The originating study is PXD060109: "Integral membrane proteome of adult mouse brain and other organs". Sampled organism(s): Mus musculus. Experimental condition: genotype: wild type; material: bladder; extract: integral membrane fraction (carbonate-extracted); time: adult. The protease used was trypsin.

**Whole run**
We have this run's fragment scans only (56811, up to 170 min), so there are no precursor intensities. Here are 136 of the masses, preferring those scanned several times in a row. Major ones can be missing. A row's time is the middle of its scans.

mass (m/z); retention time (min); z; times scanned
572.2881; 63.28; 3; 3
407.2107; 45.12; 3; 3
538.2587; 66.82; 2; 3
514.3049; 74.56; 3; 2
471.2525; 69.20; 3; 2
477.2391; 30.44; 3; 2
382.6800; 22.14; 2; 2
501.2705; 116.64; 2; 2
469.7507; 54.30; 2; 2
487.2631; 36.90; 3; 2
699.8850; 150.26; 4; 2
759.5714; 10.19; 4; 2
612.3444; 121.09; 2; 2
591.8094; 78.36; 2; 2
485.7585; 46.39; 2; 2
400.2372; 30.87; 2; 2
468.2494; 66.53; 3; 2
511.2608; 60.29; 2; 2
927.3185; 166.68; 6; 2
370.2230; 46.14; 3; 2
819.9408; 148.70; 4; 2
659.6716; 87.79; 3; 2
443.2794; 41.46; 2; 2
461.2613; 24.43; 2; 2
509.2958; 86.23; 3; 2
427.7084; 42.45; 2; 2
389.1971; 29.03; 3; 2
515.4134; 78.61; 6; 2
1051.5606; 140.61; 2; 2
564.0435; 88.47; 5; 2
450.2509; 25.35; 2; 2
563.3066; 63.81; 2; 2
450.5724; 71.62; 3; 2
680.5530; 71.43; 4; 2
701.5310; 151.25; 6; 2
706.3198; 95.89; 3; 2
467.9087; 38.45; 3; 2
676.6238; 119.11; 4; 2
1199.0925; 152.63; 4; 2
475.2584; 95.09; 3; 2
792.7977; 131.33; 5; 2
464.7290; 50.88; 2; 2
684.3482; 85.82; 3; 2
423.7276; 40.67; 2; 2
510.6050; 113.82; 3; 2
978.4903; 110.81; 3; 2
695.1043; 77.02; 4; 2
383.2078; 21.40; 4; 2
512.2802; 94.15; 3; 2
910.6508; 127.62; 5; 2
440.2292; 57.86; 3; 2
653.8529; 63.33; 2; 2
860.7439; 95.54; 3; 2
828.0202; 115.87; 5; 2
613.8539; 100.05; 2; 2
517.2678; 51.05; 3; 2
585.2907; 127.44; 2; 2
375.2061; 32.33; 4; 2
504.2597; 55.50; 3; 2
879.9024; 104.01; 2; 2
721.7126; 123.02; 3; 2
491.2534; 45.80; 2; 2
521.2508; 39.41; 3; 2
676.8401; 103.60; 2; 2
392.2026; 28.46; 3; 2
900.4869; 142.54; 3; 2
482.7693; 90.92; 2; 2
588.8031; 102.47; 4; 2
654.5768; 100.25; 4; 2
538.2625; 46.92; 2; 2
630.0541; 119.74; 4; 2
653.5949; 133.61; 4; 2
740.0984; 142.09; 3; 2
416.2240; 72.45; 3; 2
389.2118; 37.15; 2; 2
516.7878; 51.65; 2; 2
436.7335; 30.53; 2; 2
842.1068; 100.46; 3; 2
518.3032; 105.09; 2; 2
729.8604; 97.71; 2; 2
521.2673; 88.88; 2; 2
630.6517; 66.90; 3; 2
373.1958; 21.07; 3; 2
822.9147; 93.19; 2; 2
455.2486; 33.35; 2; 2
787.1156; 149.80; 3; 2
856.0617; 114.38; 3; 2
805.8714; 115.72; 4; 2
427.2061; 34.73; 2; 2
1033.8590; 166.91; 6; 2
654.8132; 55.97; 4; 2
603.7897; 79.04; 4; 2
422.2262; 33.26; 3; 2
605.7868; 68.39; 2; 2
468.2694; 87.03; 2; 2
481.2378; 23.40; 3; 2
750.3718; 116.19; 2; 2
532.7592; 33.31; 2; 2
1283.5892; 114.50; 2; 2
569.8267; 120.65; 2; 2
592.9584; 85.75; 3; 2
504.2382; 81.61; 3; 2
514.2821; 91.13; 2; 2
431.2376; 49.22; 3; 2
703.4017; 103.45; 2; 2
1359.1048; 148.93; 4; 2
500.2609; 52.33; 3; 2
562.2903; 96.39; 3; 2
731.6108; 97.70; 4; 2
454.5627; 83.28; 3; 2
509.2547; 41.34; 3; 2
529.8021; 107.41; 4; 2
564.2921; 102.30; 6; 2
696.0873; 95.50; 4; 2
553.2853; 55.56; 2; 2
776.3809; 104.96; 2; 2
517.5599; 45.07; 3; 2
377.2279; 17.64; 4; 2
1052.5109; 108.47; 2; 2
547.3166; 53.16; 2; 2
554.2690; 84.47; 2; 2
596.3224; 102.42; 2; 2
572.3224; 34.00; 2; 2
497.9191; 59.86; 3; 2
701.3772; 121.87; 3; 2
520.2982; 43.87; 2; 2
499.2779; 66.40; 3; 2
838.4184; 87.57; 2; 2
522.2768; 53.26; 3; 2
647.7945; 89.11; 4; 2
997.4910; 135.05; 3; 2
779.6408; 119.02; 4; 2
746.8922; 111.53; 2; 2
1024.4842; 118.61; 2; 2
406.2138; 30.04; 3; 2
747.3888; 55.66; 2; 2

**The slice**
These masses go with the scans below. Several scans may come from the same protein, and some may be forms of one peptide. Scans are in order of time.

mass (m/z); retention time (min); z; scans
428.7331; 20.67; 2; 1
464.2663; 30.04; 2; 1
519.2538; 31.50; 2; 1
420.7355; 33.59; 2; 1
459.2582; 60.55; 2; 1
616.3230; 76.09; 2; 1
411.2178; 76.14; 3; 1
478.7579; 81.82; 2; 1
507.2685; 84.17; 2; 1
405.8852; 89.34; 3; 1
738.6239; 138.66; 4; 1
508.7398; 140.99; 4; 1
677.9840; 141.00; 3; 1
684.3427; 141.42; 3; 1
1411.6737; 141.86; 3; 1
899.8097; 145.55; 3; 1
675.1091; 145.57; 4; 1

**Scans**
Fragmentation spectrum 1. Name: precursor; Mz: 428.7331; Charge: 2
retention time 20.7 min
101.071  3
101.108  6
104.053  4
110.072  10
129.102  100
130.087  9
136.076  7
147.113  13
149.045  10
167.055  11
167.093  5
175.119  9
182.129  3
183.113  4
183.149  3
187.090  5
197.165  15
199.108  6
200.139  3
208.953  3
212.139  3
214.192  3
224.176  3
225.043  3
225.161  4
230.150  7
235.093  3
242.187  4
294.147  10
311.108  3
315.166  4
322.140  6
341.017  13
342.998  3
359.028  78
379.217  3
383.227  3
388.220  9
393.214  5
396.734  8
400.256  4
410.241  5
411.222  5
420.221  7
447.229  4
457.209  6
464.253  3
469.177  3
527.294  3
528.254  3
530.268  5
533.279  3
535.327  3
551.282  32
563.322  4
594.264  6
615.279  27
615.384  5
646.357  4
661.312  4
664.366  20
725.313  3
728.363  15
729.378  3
Possible sequences:
1. KISAYM[+15.9949]K (prob. 99%)
What each peak is: 147.113: y1, 294.147: y2, 457.209: y3, 528.254: y4, 615.279: y5, 728.363: y6, 242.187: b2, 400.256: b4, 563.322: b5, 129.102: y1-H2O, 130.087: y1-NH3, 230.150: y2-CH4SO, 393.214: y3-CH4SO, 464.253: y4-CH4SO, 551.282: y5-CH4SO, 664.366: y6-CH4SO, 224.176: b2-H2O, 225.161: b2-NH3, 383.227: b4-NH3, 646.357: b6-CH4SO, 101.108: a1, 214.192: a2, 535.327: a5, 396.734: prec-CH4SO++, 420.221: prec-NH3++, 322.140: int SAY, 469.177: int SAYM[+15.9949], 104.053: imm(M), 136.076: imm(Y)

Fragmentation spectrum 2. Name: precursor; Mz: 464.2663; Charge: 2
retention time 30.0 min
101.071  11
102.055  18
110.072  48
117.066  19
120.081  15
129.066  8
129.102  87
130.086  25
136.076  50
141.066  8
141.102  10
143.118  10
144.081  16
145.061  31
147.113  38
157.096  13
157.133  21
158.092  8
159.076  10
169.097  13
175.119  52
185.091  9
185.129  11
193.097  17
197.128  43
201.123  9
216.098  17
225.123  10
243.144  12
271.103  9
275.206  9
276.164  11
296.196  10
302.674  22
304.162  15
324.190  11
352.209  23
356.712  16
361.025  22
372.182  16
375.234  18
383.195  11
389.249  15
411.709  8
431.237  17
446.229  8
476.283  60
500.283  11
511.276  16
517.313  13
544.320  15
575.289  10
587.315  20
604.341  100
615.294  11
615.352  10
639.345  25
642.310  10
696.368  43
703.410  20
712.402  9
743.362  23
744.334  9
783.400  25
Possible sequences:
1. [-17.0265]-QLVSQNKK (prob. 99%)
What each peak is: 147.113: y1, 275.206: y2, 389.249: y3, 517.313: y4, 604.341: y5, 302.674: y5++, 703.410: y6, 352.209: y6++, 225.123: b2, 324.190: b3, 129.102: y1-H2O, 130.086: y1-NH3, 500.283: y4-NH3, 587.315: y5-NH3, 197.128: a2, 296.196: a3, 101.071: imm(Q)

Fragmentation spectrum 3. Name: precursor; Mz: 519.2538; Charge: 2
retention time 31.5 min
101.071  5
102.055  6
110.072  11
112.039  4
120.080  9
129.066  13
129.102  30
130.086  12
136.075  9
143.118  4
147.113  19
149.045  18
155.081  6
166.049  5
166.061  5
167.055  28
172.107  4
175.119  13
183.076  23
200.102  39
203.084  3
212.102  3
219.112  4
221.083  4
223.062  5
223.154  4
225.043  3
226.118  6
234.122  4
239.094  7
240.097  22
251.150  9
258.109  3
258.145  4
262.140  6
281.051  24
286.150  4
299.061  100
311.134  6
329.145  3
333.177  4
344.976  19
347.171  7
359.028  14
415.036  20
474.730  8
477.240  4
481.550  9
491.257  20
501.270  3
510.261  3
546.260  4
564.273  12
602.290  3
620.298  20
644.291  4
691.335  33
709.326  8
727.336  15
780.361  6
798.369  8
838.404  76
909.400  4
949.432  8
Possible sequences:
1. AQFAESTQR (prob. 99%)
What each peak is: 175.119: y1, 491.257: y4, 620.298: y5, 691.335: y6, 838.404: y7, 200.102: b2, 347.171: b3, 286.150: y2-NH3, 602.290: y5-H2O, 949.432: y8-NH3, 474.730: y8-H2O++, 183.076: b2-NH3, 172.107: a2, 101.071: imm(Q), 102.055: imm(E), 120.080: imm(F)

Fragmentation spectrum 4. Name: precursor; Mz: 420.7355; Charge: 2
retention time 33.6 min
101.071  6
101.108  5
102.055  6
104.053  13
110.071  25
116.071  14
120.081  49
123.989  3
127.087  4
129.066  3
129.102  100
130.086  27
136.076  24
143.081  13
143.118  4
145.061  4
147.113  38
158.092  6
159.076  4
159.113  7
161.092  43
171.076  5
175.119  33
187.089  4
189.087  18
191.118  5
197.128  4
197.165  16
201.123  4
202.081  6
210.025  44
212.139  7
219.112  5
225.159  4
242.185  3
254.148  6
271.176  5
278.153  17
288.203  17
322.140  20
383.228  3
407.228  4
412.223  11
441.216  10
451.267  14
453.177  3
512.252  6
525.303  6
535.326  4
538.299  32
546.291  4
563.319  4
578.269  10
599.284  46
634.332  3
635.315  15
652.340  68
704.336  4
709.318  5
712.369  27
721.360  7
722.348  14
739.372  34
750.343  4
Compared with scan 1, the neutral mass is about 16.00 Da lighter. Shared peaks include that scan's b2, b5 and y1. Moved by the same mass: that scan's y2 to 278.153, y3 to 441.216, y4 to 512.252, y5 to 599.284, y6 to 712.369.
Possible sequences:
1. KISAYMK (prob. 99%)
What each peak is: 147.113: y1, 278.153: y2, 441.216: y3, 512.252: y4, 599.284: y5, 712.369: y6, 242.185: b2, 563.319: b5, 129.102: y1-H2O, 130.086: y1-NH3, 225.159: b2-NH3, 383.228: b4-NH3, 546.291: b5-NH3, 101.108: a1, 535.326: a5, 412.223: prec-NH3++, 322.140: int SAY, 453.177: int SAYM, 104.053: imm(M), 136.076: imm(Y)

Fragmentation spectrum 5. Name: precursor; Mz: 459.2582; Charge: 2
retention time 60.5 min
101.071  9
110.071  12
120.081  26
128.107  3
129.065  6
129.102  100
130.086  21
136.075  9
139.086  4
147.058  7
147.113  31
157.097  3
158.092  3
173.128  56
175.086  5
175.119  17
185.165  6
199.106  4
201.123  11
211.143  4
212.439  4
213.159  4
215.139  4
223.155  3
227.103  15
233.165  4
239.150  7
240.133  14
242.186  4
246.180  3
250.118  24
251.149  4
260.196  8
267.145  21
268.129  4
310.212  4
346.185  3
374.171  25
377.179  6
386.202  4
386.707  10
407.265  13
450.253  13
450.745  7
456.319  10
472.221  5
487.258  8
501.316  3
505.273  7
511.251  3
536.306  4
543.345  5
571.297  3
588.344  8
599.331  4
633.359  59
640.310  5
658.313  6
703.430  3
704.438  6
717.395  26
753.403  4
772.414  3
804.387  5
Possible sequences:
1. [+27.9949]-QKPEFLK (prob. 60%)
2. QK[+27.9949]PEFLK (prob. 30%)
Same sequence; the site is what is uncertain.
What each peak is (first sequence): 147.113: y1, 260.196: y2, 407.265: y3, 536.306: y4, 633.359: y5, 511.251: b4, 658.313: b5, 386.202: b6++, 129.102: y1-H2O, 130.086: y1-NH3, 242.186: y2-H2O, 267.145: b2-H2O, 268.129: b2-NH3, 640.310: b5-H2O, 129.065: a1, 450.253: prec-H2O++, 450.745: prec-NH3++, 374.171: int PEF, 101.071: imm(Q), 120.081: imm(F)

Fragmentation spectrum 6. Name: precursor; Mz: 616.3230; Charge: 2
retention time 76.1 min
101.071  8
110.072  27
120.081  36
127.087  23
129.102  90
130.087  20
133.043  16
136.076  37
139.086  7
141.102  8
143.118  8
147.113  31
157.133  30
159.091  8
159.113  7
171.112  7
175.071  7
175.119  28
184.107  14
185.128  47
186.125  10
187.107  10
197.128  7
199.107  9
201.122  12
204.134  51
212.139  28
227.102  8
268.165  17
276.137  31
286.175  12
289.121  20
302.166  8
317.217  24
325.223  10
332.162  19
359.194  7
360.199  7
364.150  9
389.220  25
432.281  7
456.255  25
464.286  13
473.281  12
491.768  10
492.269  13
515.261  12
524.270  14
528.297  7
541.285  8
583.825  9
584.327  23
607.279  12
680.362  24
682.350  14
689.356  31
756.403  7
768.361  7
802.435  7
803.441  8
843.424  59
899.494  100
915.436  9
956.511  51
Possible sequences:
1. M[+15.9949]KLYSEFLGK (prob. 99%)
What each peak is: 147.113: y1, 204.134: y2, 317.217: y3, 464.286: y4, 680.362: y6, 843.424: y7, 956.511: y8, 276.137: b2, 389.220: b3, 768.361: b6, 915.436: b7, 129.102: y1-H2O, 130.087: y1-NH3, 186.125: y2-H2O, 187.107: y2-NH3, 212.139: b2-CH4SO, 325.223: b3-CH4SO, 584.327: prec-CH4SO++, 364.150: int SEF, 120.081: imm(F), 136.076: imm(Y)

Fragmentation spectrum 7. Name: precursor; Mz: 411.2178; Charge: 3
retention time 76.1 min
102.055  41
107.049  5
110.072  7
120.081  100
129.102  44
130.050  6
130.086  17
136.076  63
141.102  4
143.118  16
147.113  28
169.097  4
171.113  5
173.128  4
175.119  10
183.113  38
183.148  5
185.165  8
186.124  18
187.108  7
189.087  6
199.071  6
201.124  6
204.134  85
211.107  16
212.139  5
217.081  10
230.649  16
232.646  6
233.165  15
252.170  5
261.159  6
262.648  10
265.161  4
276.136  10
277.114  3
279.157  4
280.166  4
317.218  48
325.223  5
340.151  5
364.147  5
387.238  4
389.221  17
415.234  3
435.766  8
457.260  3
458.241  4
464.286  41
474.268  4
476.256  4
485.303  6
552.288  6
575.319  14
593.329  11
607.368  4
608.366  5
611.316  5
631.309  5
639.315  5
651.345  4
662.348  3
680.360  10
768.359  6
The same neutral mass as scan 6, in a different charge state and at about the same time. Shared peaks include that scan's b2, b3, b6, y1, y2, y3, y4 and y6.
Possible sequences:
1. M[+15.9949]KLYSEFLGK (prob. 99%)
What each peak is: 147.113: y1, 204.134: y2, 317.218: y3, 464.286: y4, 232.646: y4++, 593.329: y5, 680.360: y6, 276.136: b2, 389.221: b3, 552.288: b4, 639.315: b5, 768.359: b6, 129.102: y1-H2O, 130.086: y1-NH3, 186.124: y2-H2O, 187.108: y2-NH3, 575.319: y5-H2O, 662.348: y6-H2O, 212.139: b2-CH4SO, 325.223: b3-CH4SO, 143.118: int LG-CO, 171.113: int LG, 189.087: int SE-CO, 199.071: int SE-H2O, 217.081: int SE, 233.165: int FL-CO, 261.159: int FL, 364.147: int SEF, 102.055: imm(E), 120.081: imm(F), 136.076: imm(Y)

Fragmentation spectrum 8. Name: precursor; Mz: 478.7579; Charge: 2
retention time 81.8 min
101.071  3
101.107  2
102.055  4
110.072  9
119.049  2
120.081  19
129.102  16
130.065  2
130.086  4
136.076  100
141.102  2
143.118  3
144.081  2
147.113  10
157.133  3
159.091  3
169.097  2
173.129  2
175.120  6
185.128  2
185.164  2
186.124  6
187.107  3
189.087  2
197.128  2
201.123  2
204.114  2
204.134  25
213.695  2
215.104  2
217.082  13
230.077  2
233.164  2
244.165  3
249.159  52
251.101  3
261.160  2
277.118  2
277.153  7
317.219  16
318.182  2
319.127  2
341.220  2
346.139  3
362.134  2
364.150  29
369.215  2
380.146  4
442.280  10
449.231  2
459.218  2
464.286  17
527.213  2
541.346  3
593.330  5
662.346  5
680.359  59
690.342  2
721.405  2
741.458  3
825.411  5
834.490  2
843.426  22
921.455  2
Relative to scan 6, this peptide measures about 275.13 Da lighter. Shared peaks include scan 6's y1, y2, y3, y4, y6 and y7.
Possible sequences:
1. LYSEFLGK (prob. 99%)
What each peak is: 147.113: y1, 204.134: y2, 317.219: y3, 464.286: y4, 593.330: y5, 680.359: y6, 843.426: y7, 277.153: b2, 129.102: y1-H2O, 130.086: y1-NH3, 186.124: y2-H2O, 187.107: y2-NH3, 662.346: y6-H2O, 825.411: y7-H2O, 249.159: a2, 189.087: int SE-CO, 217.082: int SE, 233.164: int FL-CO, 251.101: int YS, 261.160: int FL, 277.118: int EF, 318.182: int FLG, 346.139: int SEF-H2O, 362.134: int YSE-H2O, 364.150: int SEF, 380.146: int YSE, 527.213: int YSEF, 101.107: imm(K), 102.055: imm(E), 120.081: imm(F), 136.076: imm(Y)

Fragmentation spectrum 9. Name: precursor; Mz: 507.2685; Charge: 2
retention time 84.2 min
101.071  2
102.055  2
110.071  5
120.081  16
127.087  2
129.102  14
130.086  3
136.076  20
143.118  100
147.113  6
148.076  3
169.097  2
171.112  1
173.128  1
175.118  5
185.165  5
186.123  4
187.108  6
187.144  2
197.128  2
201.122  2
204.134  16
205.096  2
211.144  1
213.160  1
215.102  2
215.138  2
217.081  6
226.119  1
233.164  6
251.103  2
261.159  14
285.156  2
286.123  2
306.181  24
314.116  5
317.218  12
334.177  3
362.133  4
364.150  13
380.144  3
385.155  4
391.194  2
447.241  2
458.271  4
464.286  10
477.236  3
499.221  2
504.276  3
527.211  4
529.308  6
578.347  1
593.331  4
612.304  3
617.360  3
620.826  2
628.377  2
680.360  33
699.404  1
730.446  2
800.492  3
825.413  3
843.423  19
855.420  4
Compared with scan 8, this peptide measures about 57.02 Da heavier. Recurring here: that scan's y1, y2, y3, y4, y5, y6 and y7. Moved by the same mass: that scan's b2 to 334.177.
Possible sequences:
1. [+57.0215]-LYSEFLGK (prob. 90%)
What each peak is: 147.113: y1, 204.134: y2, 317.218: y3, 464.286: y4, 593.331: y5, 680.360: y6, 843.423: y7, 171.112: b1, 334.177: b2, 129.102: y1-H2O, 130.086: y1-NH3, 186.123: y2-H2O, 187.108: y2-NH3, 825.413: y7-H2O, 143.118: a1, 306.181: a2, 217.081: int SE, 233.164: int FL-CO, 251.103: int YS, 261.159: int FL, 362.133: int YSE-H2O, 364.150: int SEF, 380.144: int YSE, 477.236: int SEFL, 527.211: int YSEF, 102.055: imm(E), 120.081: imm(F), 136.076: imm(Y)

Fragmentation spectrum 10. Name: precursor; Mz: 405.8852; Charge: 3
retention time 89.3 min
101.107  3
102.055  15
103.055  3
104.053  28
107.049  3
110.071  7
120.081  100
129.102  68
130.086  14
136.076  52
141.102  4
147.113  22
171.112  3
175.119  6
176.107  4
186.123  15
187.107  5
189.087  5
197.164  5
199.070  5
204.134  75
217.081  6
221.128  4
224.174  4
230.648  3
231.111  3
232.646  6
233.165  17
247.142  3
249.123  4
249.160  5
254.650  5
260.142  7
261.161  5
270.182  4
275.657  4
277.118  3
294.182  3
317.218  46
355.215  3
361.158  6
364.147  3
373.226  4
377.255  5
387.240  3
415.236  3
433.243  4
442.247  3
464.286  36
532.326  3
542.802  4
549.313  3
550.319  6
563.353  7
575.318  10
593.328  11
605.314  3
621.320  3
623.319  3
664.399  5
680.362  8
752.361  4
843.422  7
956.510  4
Relative to scan 6, this peptide measures about 16.00 Da lighter. Recurring here: that scan's y1, y2, y3, y4, y6, y7 and y8. Shifted by that mass: scan 6's b2 to 260.142, b3 to 373.226, b6 to 752.361.
Possible sequences:
1. MKLYSEFLGK (prob. 99%)
What each peak is: 147.113: y1, 204.134: y2, 317.218: y3, 464.286: y4, 232.646: y4++, 593.328: y5, 680.362: y6, 843.422: y7, 956.510: y8, 542.802: y9++, 260.142: b2, 373.226: b3, 623.319: b5, 752.361: b6, 129.102: y1-H2O, 130.086: y1-NH3, 186.123: y2-H2O, 187.107: y2-NH3, 575.318: y5-H2O, 355.215: b3-H2O, 605.314: b5-H2O, 171.112: int LG, 189.087: int SE-CO, 199.070: int SE-H2O, 217.081: int SE, 233.165: int FL-CO, 249.123: int EF-CO, 261.161: int FL, 277.118: int EF, 364.147: int SEF, 101.107: imm(K), 102.055: imm(E), 104.053: imm(M), 120.081: imm(F), 136.076: imm(Y)

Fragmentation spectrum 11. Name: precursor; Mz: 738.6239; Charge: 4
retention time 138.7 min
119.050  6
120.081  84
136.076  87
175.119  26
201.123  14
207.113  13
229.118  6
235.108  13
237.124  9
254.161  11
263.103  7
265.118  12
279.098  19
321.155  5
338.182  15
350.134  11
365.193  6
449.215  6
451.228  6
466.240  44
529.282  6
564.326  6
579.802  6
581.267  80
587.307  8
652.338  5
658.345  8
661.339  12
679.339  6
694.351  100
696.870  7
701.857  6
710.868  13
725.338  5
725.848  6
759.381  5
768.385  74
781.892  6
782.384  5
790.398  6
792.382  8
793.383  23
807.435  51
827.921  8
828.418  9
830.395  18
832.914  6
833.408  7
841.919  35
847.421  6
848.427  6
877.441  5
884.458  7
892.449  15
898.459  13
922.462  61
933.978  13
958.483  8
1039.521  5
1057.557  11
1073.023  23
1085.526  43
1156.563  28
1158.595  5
Possible sequences:
1. RPWFAGDKVTYVDFLAYDILDQYR (prob. 99%)
What each peak is: 175.119: y1, 338.182: y2, 466.240: y3, 581.267: y4, 694.351: y5, 807.435: y6, 922.462: y7, 1085.526: y8, 1156.563: y9, 254.161: b2, 587.307: b4, 658.345: b5, 830.395: b7, 958.483: b8, 1057.557: b9, 529.282: b9++, 1158.595: b10, 579.802: b10++, 661.339: b11++, 710.868: b12++, 768.385: b13++, 841.919: b14++, 898.459: b15++, 933.978: b16++, 1073.023: b18++, 321.155: y2-NH3, 449.215: y3-NH3, 652.338: b11-H2O++, 759.381: b13-H2O++, 832.914: b14-H2O++, 833.408: b14-NH3++, 201.123: int VT, 207.113: int AY-CO, 229.118: int DI, 235.108: int AY, 237.124: int TY-CO, 263.103: int DF, 265.118: int TY, 279.098: int YD, 350.134: int AYD, 120.081: imm(F), 136.076: imm(Y)

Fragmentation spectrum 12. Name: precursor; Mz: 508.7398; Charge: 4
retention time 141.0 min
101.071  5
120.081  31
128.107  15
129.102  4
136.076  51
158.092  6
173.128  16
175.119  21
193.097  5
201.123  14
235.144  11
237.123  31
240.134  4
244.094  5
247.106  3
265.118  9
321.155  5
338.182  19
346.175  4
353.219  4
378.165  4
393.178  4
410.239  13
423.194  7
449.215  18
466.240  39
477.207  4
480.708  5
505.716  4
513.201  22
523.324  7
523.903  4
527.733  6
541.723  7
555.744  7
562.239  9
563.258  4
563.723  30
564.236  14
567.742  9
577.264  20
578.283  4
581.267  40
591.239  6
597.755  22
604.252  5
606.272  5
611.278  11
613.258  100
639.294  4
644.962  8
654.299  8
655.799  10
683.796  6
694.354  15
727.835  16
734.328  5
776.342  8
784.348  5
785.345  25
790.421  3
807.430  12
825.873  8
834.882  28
Against scan 11, the neutral mass is about 919.54 Da lighter. The peaks in common include that scan's y1, y2, y3, y4, y5 and y6.
Possible sequences:
1. VTYVDFLAYDILDQYR + a calcium ion in place of two protons (+37.947 Da) (site open) (prob. 90%)
What each peak is: 175.119: y1, 338.182: y2, 466.240: y3, 581.267: y4, 694.354: y5, 807.430: y6, 480.708: y7++, 562.239: y8++, 597.755: y9++, 654.299: y10++, 727.835: y11++, 785.345: y12++, 834.882: y13++, 201.123: b2, 578.283: b5, 158.092: y1-NH3, 321.155: y2-NH3, 449.215: y3-NH3, 563.258: y4-H2O, 564.236: y4-NH3, 776.342: y12-H2O++, 825.873: y13-H2O++, 346.175: b3-H2O, 173.128: a2, 237.123: int TY-CO, 244.094: int DQ, 247.106: int TY-H2O, 265.118: int TY, 378.165: int YVD, 101.071: imm(Q), 120.081: imm(F), 136.076: imm(Y)

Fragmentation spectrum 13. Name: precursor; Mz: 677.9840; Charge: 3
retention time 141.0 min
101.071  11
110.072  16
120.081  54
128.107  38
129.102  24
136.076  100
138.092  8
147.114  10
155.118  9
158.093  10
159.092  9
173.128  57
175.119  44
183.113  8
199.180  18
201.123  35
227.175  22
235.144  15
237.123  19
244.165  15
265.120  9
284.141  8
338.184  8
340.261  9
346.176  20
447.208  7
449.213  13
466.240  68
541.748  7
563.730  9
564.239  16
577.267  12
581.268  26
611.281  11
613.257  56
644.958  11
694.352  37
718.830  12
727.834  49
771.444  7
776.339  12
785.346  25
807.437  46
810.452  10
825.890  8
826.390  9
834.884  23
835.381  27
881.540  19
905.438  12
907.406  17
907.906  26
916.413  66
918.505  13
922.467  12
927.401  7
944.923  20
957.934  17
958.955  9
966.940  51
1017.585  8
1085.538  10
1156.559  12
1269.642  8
Same neutral mass as scan 12, in a different charge state and at about the same time. A modification may sit on another residue here, which would move the fragments between the two sites. The peaks in common include that scan's y1, y2, y3, y4, y5, y6, y12++ and y13++.
Possible sequences:
1. VTYVDFLAYDILDQYR plus a calcium ion in place of two protons (+37.947 Da), site not determined (prob. 90%)
What each peak is: 175.119: y1, 338.184: y2, 466.240: y3, 581.268: y4, 694.352: y5, 807.437: y6, 922.467: y7, 1085.538: y8, 1156.559: y9, 1269.642: y10, 785.346: y12++, 834.884: y13++, 916.413: y14++, 611.281: y14+++, 966.940: y15++, 644.958: y15+++, 201.123: b2, 158.093: y1-NH3, 449.213: y3-NH3, 564.239: y4-NH3, 905.438: y7-NH3, 776.339: y12-H2O++, 907.406: y14-H2O++, 907.906: y14-NH3++, 957.934: y15-H2O++, 183.113: b2-H2O, 346.176: b3-H2O, 173.128: a2, 199.180: int IL-CO, 227.175: int IL, 237.123: int TY-CO, 265.120: int TY, 101.071: imm(Q), 120.081: imm(F), 136.076: imm(Y), 835.381: y13++ M+1

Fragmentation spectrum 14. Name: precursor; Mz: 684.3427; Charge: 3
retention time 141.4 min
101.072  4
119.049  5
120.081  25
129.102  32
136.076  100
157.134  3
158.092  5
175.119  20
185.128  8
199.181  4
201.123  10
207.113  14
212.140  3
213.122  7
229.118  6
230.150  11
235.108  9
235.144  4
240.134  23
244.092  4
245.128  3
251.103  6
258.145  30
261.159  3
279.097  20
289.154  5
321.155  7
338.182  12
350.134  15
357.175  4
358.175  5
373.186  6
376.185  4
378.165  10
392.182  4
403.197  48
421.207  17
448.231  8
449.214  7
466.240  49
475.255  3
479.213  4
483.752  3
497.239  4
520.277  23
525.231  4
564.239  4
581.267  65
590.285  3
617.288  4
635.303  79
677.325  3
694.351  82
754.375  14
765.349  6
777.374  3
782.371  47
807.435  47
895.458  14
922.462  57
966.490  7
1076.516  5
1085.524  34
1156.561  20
Relative to scan 13, this peptide measures about 19.08 Da heavier. Recurring here: that scan's y2, y3, y4, y5, y6, y7, y8 and y9.
Possible sequences:
1. [+57.0215]-VTYVDFLAYDILDQYR (prob. 75%)
What each peak is: 175.119: y1, 338.182: y2, 466.240: y3, 581.267: y4, 694.351: y5, 807.435: y6, 922.462: y7, 1085.524: y8, 1156.561: y9, 258.145: b2, 421.207: b3, 520.277: b4, 635.303: b5, 782.371: b6, 895.458: b7, 966.490: b8, 158.092: y1-NH3, 321.155: y2-NH3, 448.231: y3-H2O, 449.214: y3-NH3, 564.239: y4-NH3, 677.325: y5-NH3, 240.134: b2-H2O, 403.197: b3-H2O, 617.288: b5-H2O, 129.102: a1, 230.150: a2, 754.375: a6, 157.134: int LA-CO, 185.128: int LA, 201.123: int DI-CO, 207.113: int AY-CO, 229.118: int DI, 235.108: int AY, 244.092: int DQ, 251.103: int YD-CO, 261.159: int FL, 279.097: int YD, 350.134: int AYD, 357.175: int LDQ, 376.185: int DFL, 378.165: int YVD, 392.182: int YDI, 475.255: int VDFL, 479.213: int TYVD, 525.231: int YVDF, 101.072: imm(Q), 120.081: imm(F), 136.076: imm(Y)

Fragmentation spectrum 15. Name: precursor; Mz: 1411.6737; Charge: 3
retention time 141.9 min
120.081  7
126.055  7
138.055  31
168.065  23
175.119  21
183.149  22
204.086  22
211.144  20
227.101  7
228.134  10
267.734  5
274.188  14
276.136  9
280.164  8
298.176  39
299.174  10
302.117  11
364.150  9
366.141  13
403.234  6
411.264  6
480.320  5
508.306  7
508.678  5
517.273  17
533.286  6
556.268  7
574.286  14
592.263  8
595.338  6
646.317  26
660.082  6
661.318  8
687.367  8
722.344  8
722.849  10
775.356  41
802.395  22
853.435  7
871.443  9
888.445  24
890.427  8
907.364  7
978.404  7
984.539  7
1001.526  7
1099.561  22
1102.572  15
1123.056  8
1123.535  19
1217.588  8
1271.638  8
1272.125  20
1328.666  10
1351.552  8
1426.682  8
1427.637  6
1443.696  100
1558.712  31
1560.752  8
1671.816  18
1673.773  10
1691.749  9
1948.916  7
Possible sequences:
1. EVSEFQEEGMNAINLPLSPISFELDPEDTLLEENEVR (prob. 99%)
What each peak is: 175.119: y1, 274.188: y2, 403.234: y3, 517.273: y4, 646.317: y5, 775.356: y6, 888.445: y7, 1001.526: y8, 1102.572: y9, 1217.588: y10, 1443.696: y12, 722.344: y12++, 1558.712: y13, 1671.816: y14, 1123.056: y19++, 1271.638: y22++, 592.263: b5, 978.404: b8, 1351.552: b12, 1691.749: b15, 1426.682: y12-NH3, 1673.773: b15-H2O, 183.149: int LP-CO, 211.144: int LP, 227.101: int PE, 228.134: int IN, 276.136: int FQ, 280.164: int PLS-H2O, 298.176: int PLS, 364.150: int SEF, 574.286: int PISFE, 687.367: int PISFEL, 120.081: imm(F), 722.849: y12++ M+1

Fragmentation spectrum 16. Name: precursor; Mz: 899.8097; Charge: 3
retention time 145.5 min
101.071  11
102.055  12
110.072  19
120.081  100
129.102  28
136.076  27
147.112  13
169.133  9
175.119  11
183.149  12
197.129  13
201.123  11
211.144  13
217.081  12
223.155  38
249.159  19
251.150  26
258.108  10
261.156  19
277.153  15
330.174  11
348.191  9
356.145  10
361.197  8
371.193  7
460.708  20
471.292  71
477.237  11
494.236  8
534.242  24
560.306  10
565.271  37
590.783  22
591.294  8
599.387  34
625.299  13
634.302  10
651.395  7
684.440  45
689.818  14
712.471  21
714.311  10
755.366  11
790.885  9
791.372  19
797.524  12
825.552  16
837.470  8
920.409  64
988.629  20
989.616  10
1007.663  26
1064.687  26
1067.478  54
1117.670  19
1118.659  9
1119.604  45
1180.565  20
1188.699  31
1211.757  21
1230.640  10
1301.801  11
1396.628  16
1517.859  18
Possible sequences:
1. HIQDAPEEFISELAEYLIKPLNK (prob. 99%)
What each peak is: 147.112: y1, 261.156: y2, 471.292: y4, 599.387: y5, 712.471: y6, 825.552: y7, 988.629: y8, 1117.670: y9, 1188.699: y10, 651.395: y11++, 1517.859: y13, 251.150: b2, 494.236: b4, 565.271: b5, 791.372: b7, 920.409: b8, 460.708: b8++, 1067.478: b9, 534.242: b9++, 1180.565: b10, 590.783: b10++, 634.302: b11++, 1396.628: b12, 755.366: b13++, 790.885: b14++, 129.102: y1-H2O, 361.197: b3-H2O, 625.299: b11-H2O++, 689.818: b12-H2O++, 223.155: a2, 183.149: int PL-CO, 201.123: int IS, 211.144: int PL, 217.081: int SE, 356.145: int PEE, 477.237: int EFIS, 101.071: imm(Q), 102.055: imm(E), 110.072: imm(H), 120.081: imm(F), 136.076: imm(Y)
Likely also present: YIAPTVLVDVQETEPVMQEEIFGPILPLVTVR [z=4] - 175.119: y1, 277.153: b2, 348.191: b3, 684.440: y6, 797.524: y7, 1007.663: y9, 1064.687: y10, 1211.757: y11

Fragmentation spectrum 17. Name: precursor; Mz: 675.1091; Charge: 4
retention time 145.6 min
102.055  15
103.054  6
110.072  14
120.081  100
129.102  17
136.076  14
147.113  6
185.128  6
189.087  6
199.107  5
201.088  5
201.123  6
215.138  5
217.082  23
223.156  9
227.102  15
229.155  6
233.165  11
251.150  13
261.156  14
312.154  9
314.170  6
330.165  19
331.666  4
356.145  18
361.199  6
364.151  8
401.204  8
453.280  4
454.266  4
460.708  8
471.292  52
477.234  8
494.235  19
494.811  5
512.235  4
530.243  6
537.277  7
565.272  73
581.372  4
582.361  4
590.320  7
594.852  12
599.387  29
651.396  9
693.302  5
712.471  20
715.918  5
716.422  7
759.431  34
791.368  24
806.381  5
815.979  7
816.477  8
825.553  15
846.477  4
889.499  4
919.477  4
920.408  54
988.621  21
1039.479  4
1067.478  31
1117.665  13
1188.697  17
The same neutral mass as scan 16, in a different charge state and at about the same time. Recurring here: scan 16's y4, y5, y6, y7, y8, y9, y10 and y11++.
Possible sequences:
1. HIQDAPEEFISELAEYLIKPLNK (prob. 99%)
What each peak is: 147.113: y1, 261.156: y2, 471.292: y4, 599.387: y5, 712.471: y6, 825.553: y7, 988.621: y8, 494.811: y8++, 1117.665: y9, 1188.697: y10, 594.852: y10++, 651.396: y11++, 715.918: y12++, 759.431: y13++, 815.979: y14++, 889.499: y15++, 251.150: b2, 494.235: b4, 565.272: b5, 331.666: b6++, 791.368: b7, 920.408: b8, 460.708: b8++, 1067.478: b9, 129.102: y1-H2O, 453.280: y4-H2O, 454.266: y4-NH3, 582.361: y5-NH3, 361.199: b3-H2O, 223.156: a2, 537.277: a5, 1039.479: a9, 185.128: int LA, 189.087: int SE-CO, 199.107: int PE-CO, 201.088: int AE, 201.123: int IS, 217.082: int SE, 227.102: int PE, 312.154: int ISE-H2O, 314.170: int ELA, 330.165: int ISE, 356.145: int PEE, 364.151: int AEY, 401.204: int SELA, 477.234: int EFIS, 102.055: imm(E), 110.072: imm(H), 120.081: imm(F), 136.076: imm(Y), 716.422: y12++ M+1, 816.477: y14++ M+1

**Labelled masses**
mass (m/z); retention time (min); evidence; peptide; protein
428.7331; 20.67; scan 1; KISAYM[+15.9949]K; Gstm1 (or a close relative)
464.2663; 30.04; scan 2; [-17.0265]-QLVSQNKK; Ufl1
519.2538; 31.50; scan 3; AQFAESTQR; Ufl1
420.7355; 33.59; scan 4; KISAYMK; Gstm1 (or a close relative)
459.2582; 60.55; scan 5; [+27.9949]-QKPEFLK (site uncertain); Gstm1 (or a close relative)
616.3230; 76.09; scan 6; M[+15.9949]KLYSEFLGK; Gstm1 (or a close relative)
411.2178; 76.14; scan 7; M[+15.9949]KLYSEFLGK; Gstm1 (or a close relative)
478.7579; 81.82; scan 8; LYSEFLGK; Gstm1 (or a close relative)
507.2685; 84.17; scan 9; [+57.0215]-LYSEFLGK; Gstm1 (or a close relative)
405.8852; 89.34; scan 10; MKLYSEFLGK; Gstm1 (or a close relative)
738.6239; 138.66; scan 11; RPWFAGDKVTYVDFLAYDILDQYR; Gstm1 (or a close relative)
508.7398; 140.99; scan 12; VTYVDFLAYDILDQYR and a calcium ion in place of two protons (+37.947 Da), position not fixed by the fragments; Gstm1 (or a close relative)
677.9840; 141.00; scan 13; VTYVDFLAYDILDQYR with a calcium ion in place of two protons (+37.947 Da); the site is not settled; Gstm1 (or a close relative)
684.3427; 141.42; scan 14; [+57.0215]-VTYVDFLAYDILDQYR (uncertain); Gstm1 (or a close relative), if the peptide is right
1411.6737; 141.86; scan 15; EVSEFQEEGMNAINLPLSPISFELDPEDTLLEENEVR; Parva
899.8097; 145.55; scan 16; HIQDAPEEFISELAEYLIKPLNK; Ufl1
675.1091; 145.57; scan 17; HIQDAPEEFISELAEYLIKPLNK; Ufl1

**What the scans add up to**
- Scans 1, 4, 5, 6, 7, 8, 9, 10, 11, 12 and 13: 6 peptides of Glutathione S-transferase Mu 1 (Gstm1, P10649). These scans cover residues 123-129, 135-168 and 193-199 of its 218 residues. Each could also come from a close relative. Scan 14 may belong here too.
- Scans 2, 3, 16 and 17: 3 peptides of E3 UFM1-protein ligase 1 (Ufl1, Q8CCJ3). These scans cover residues 18-26, 489-511 and 737-744 of its 793 residues.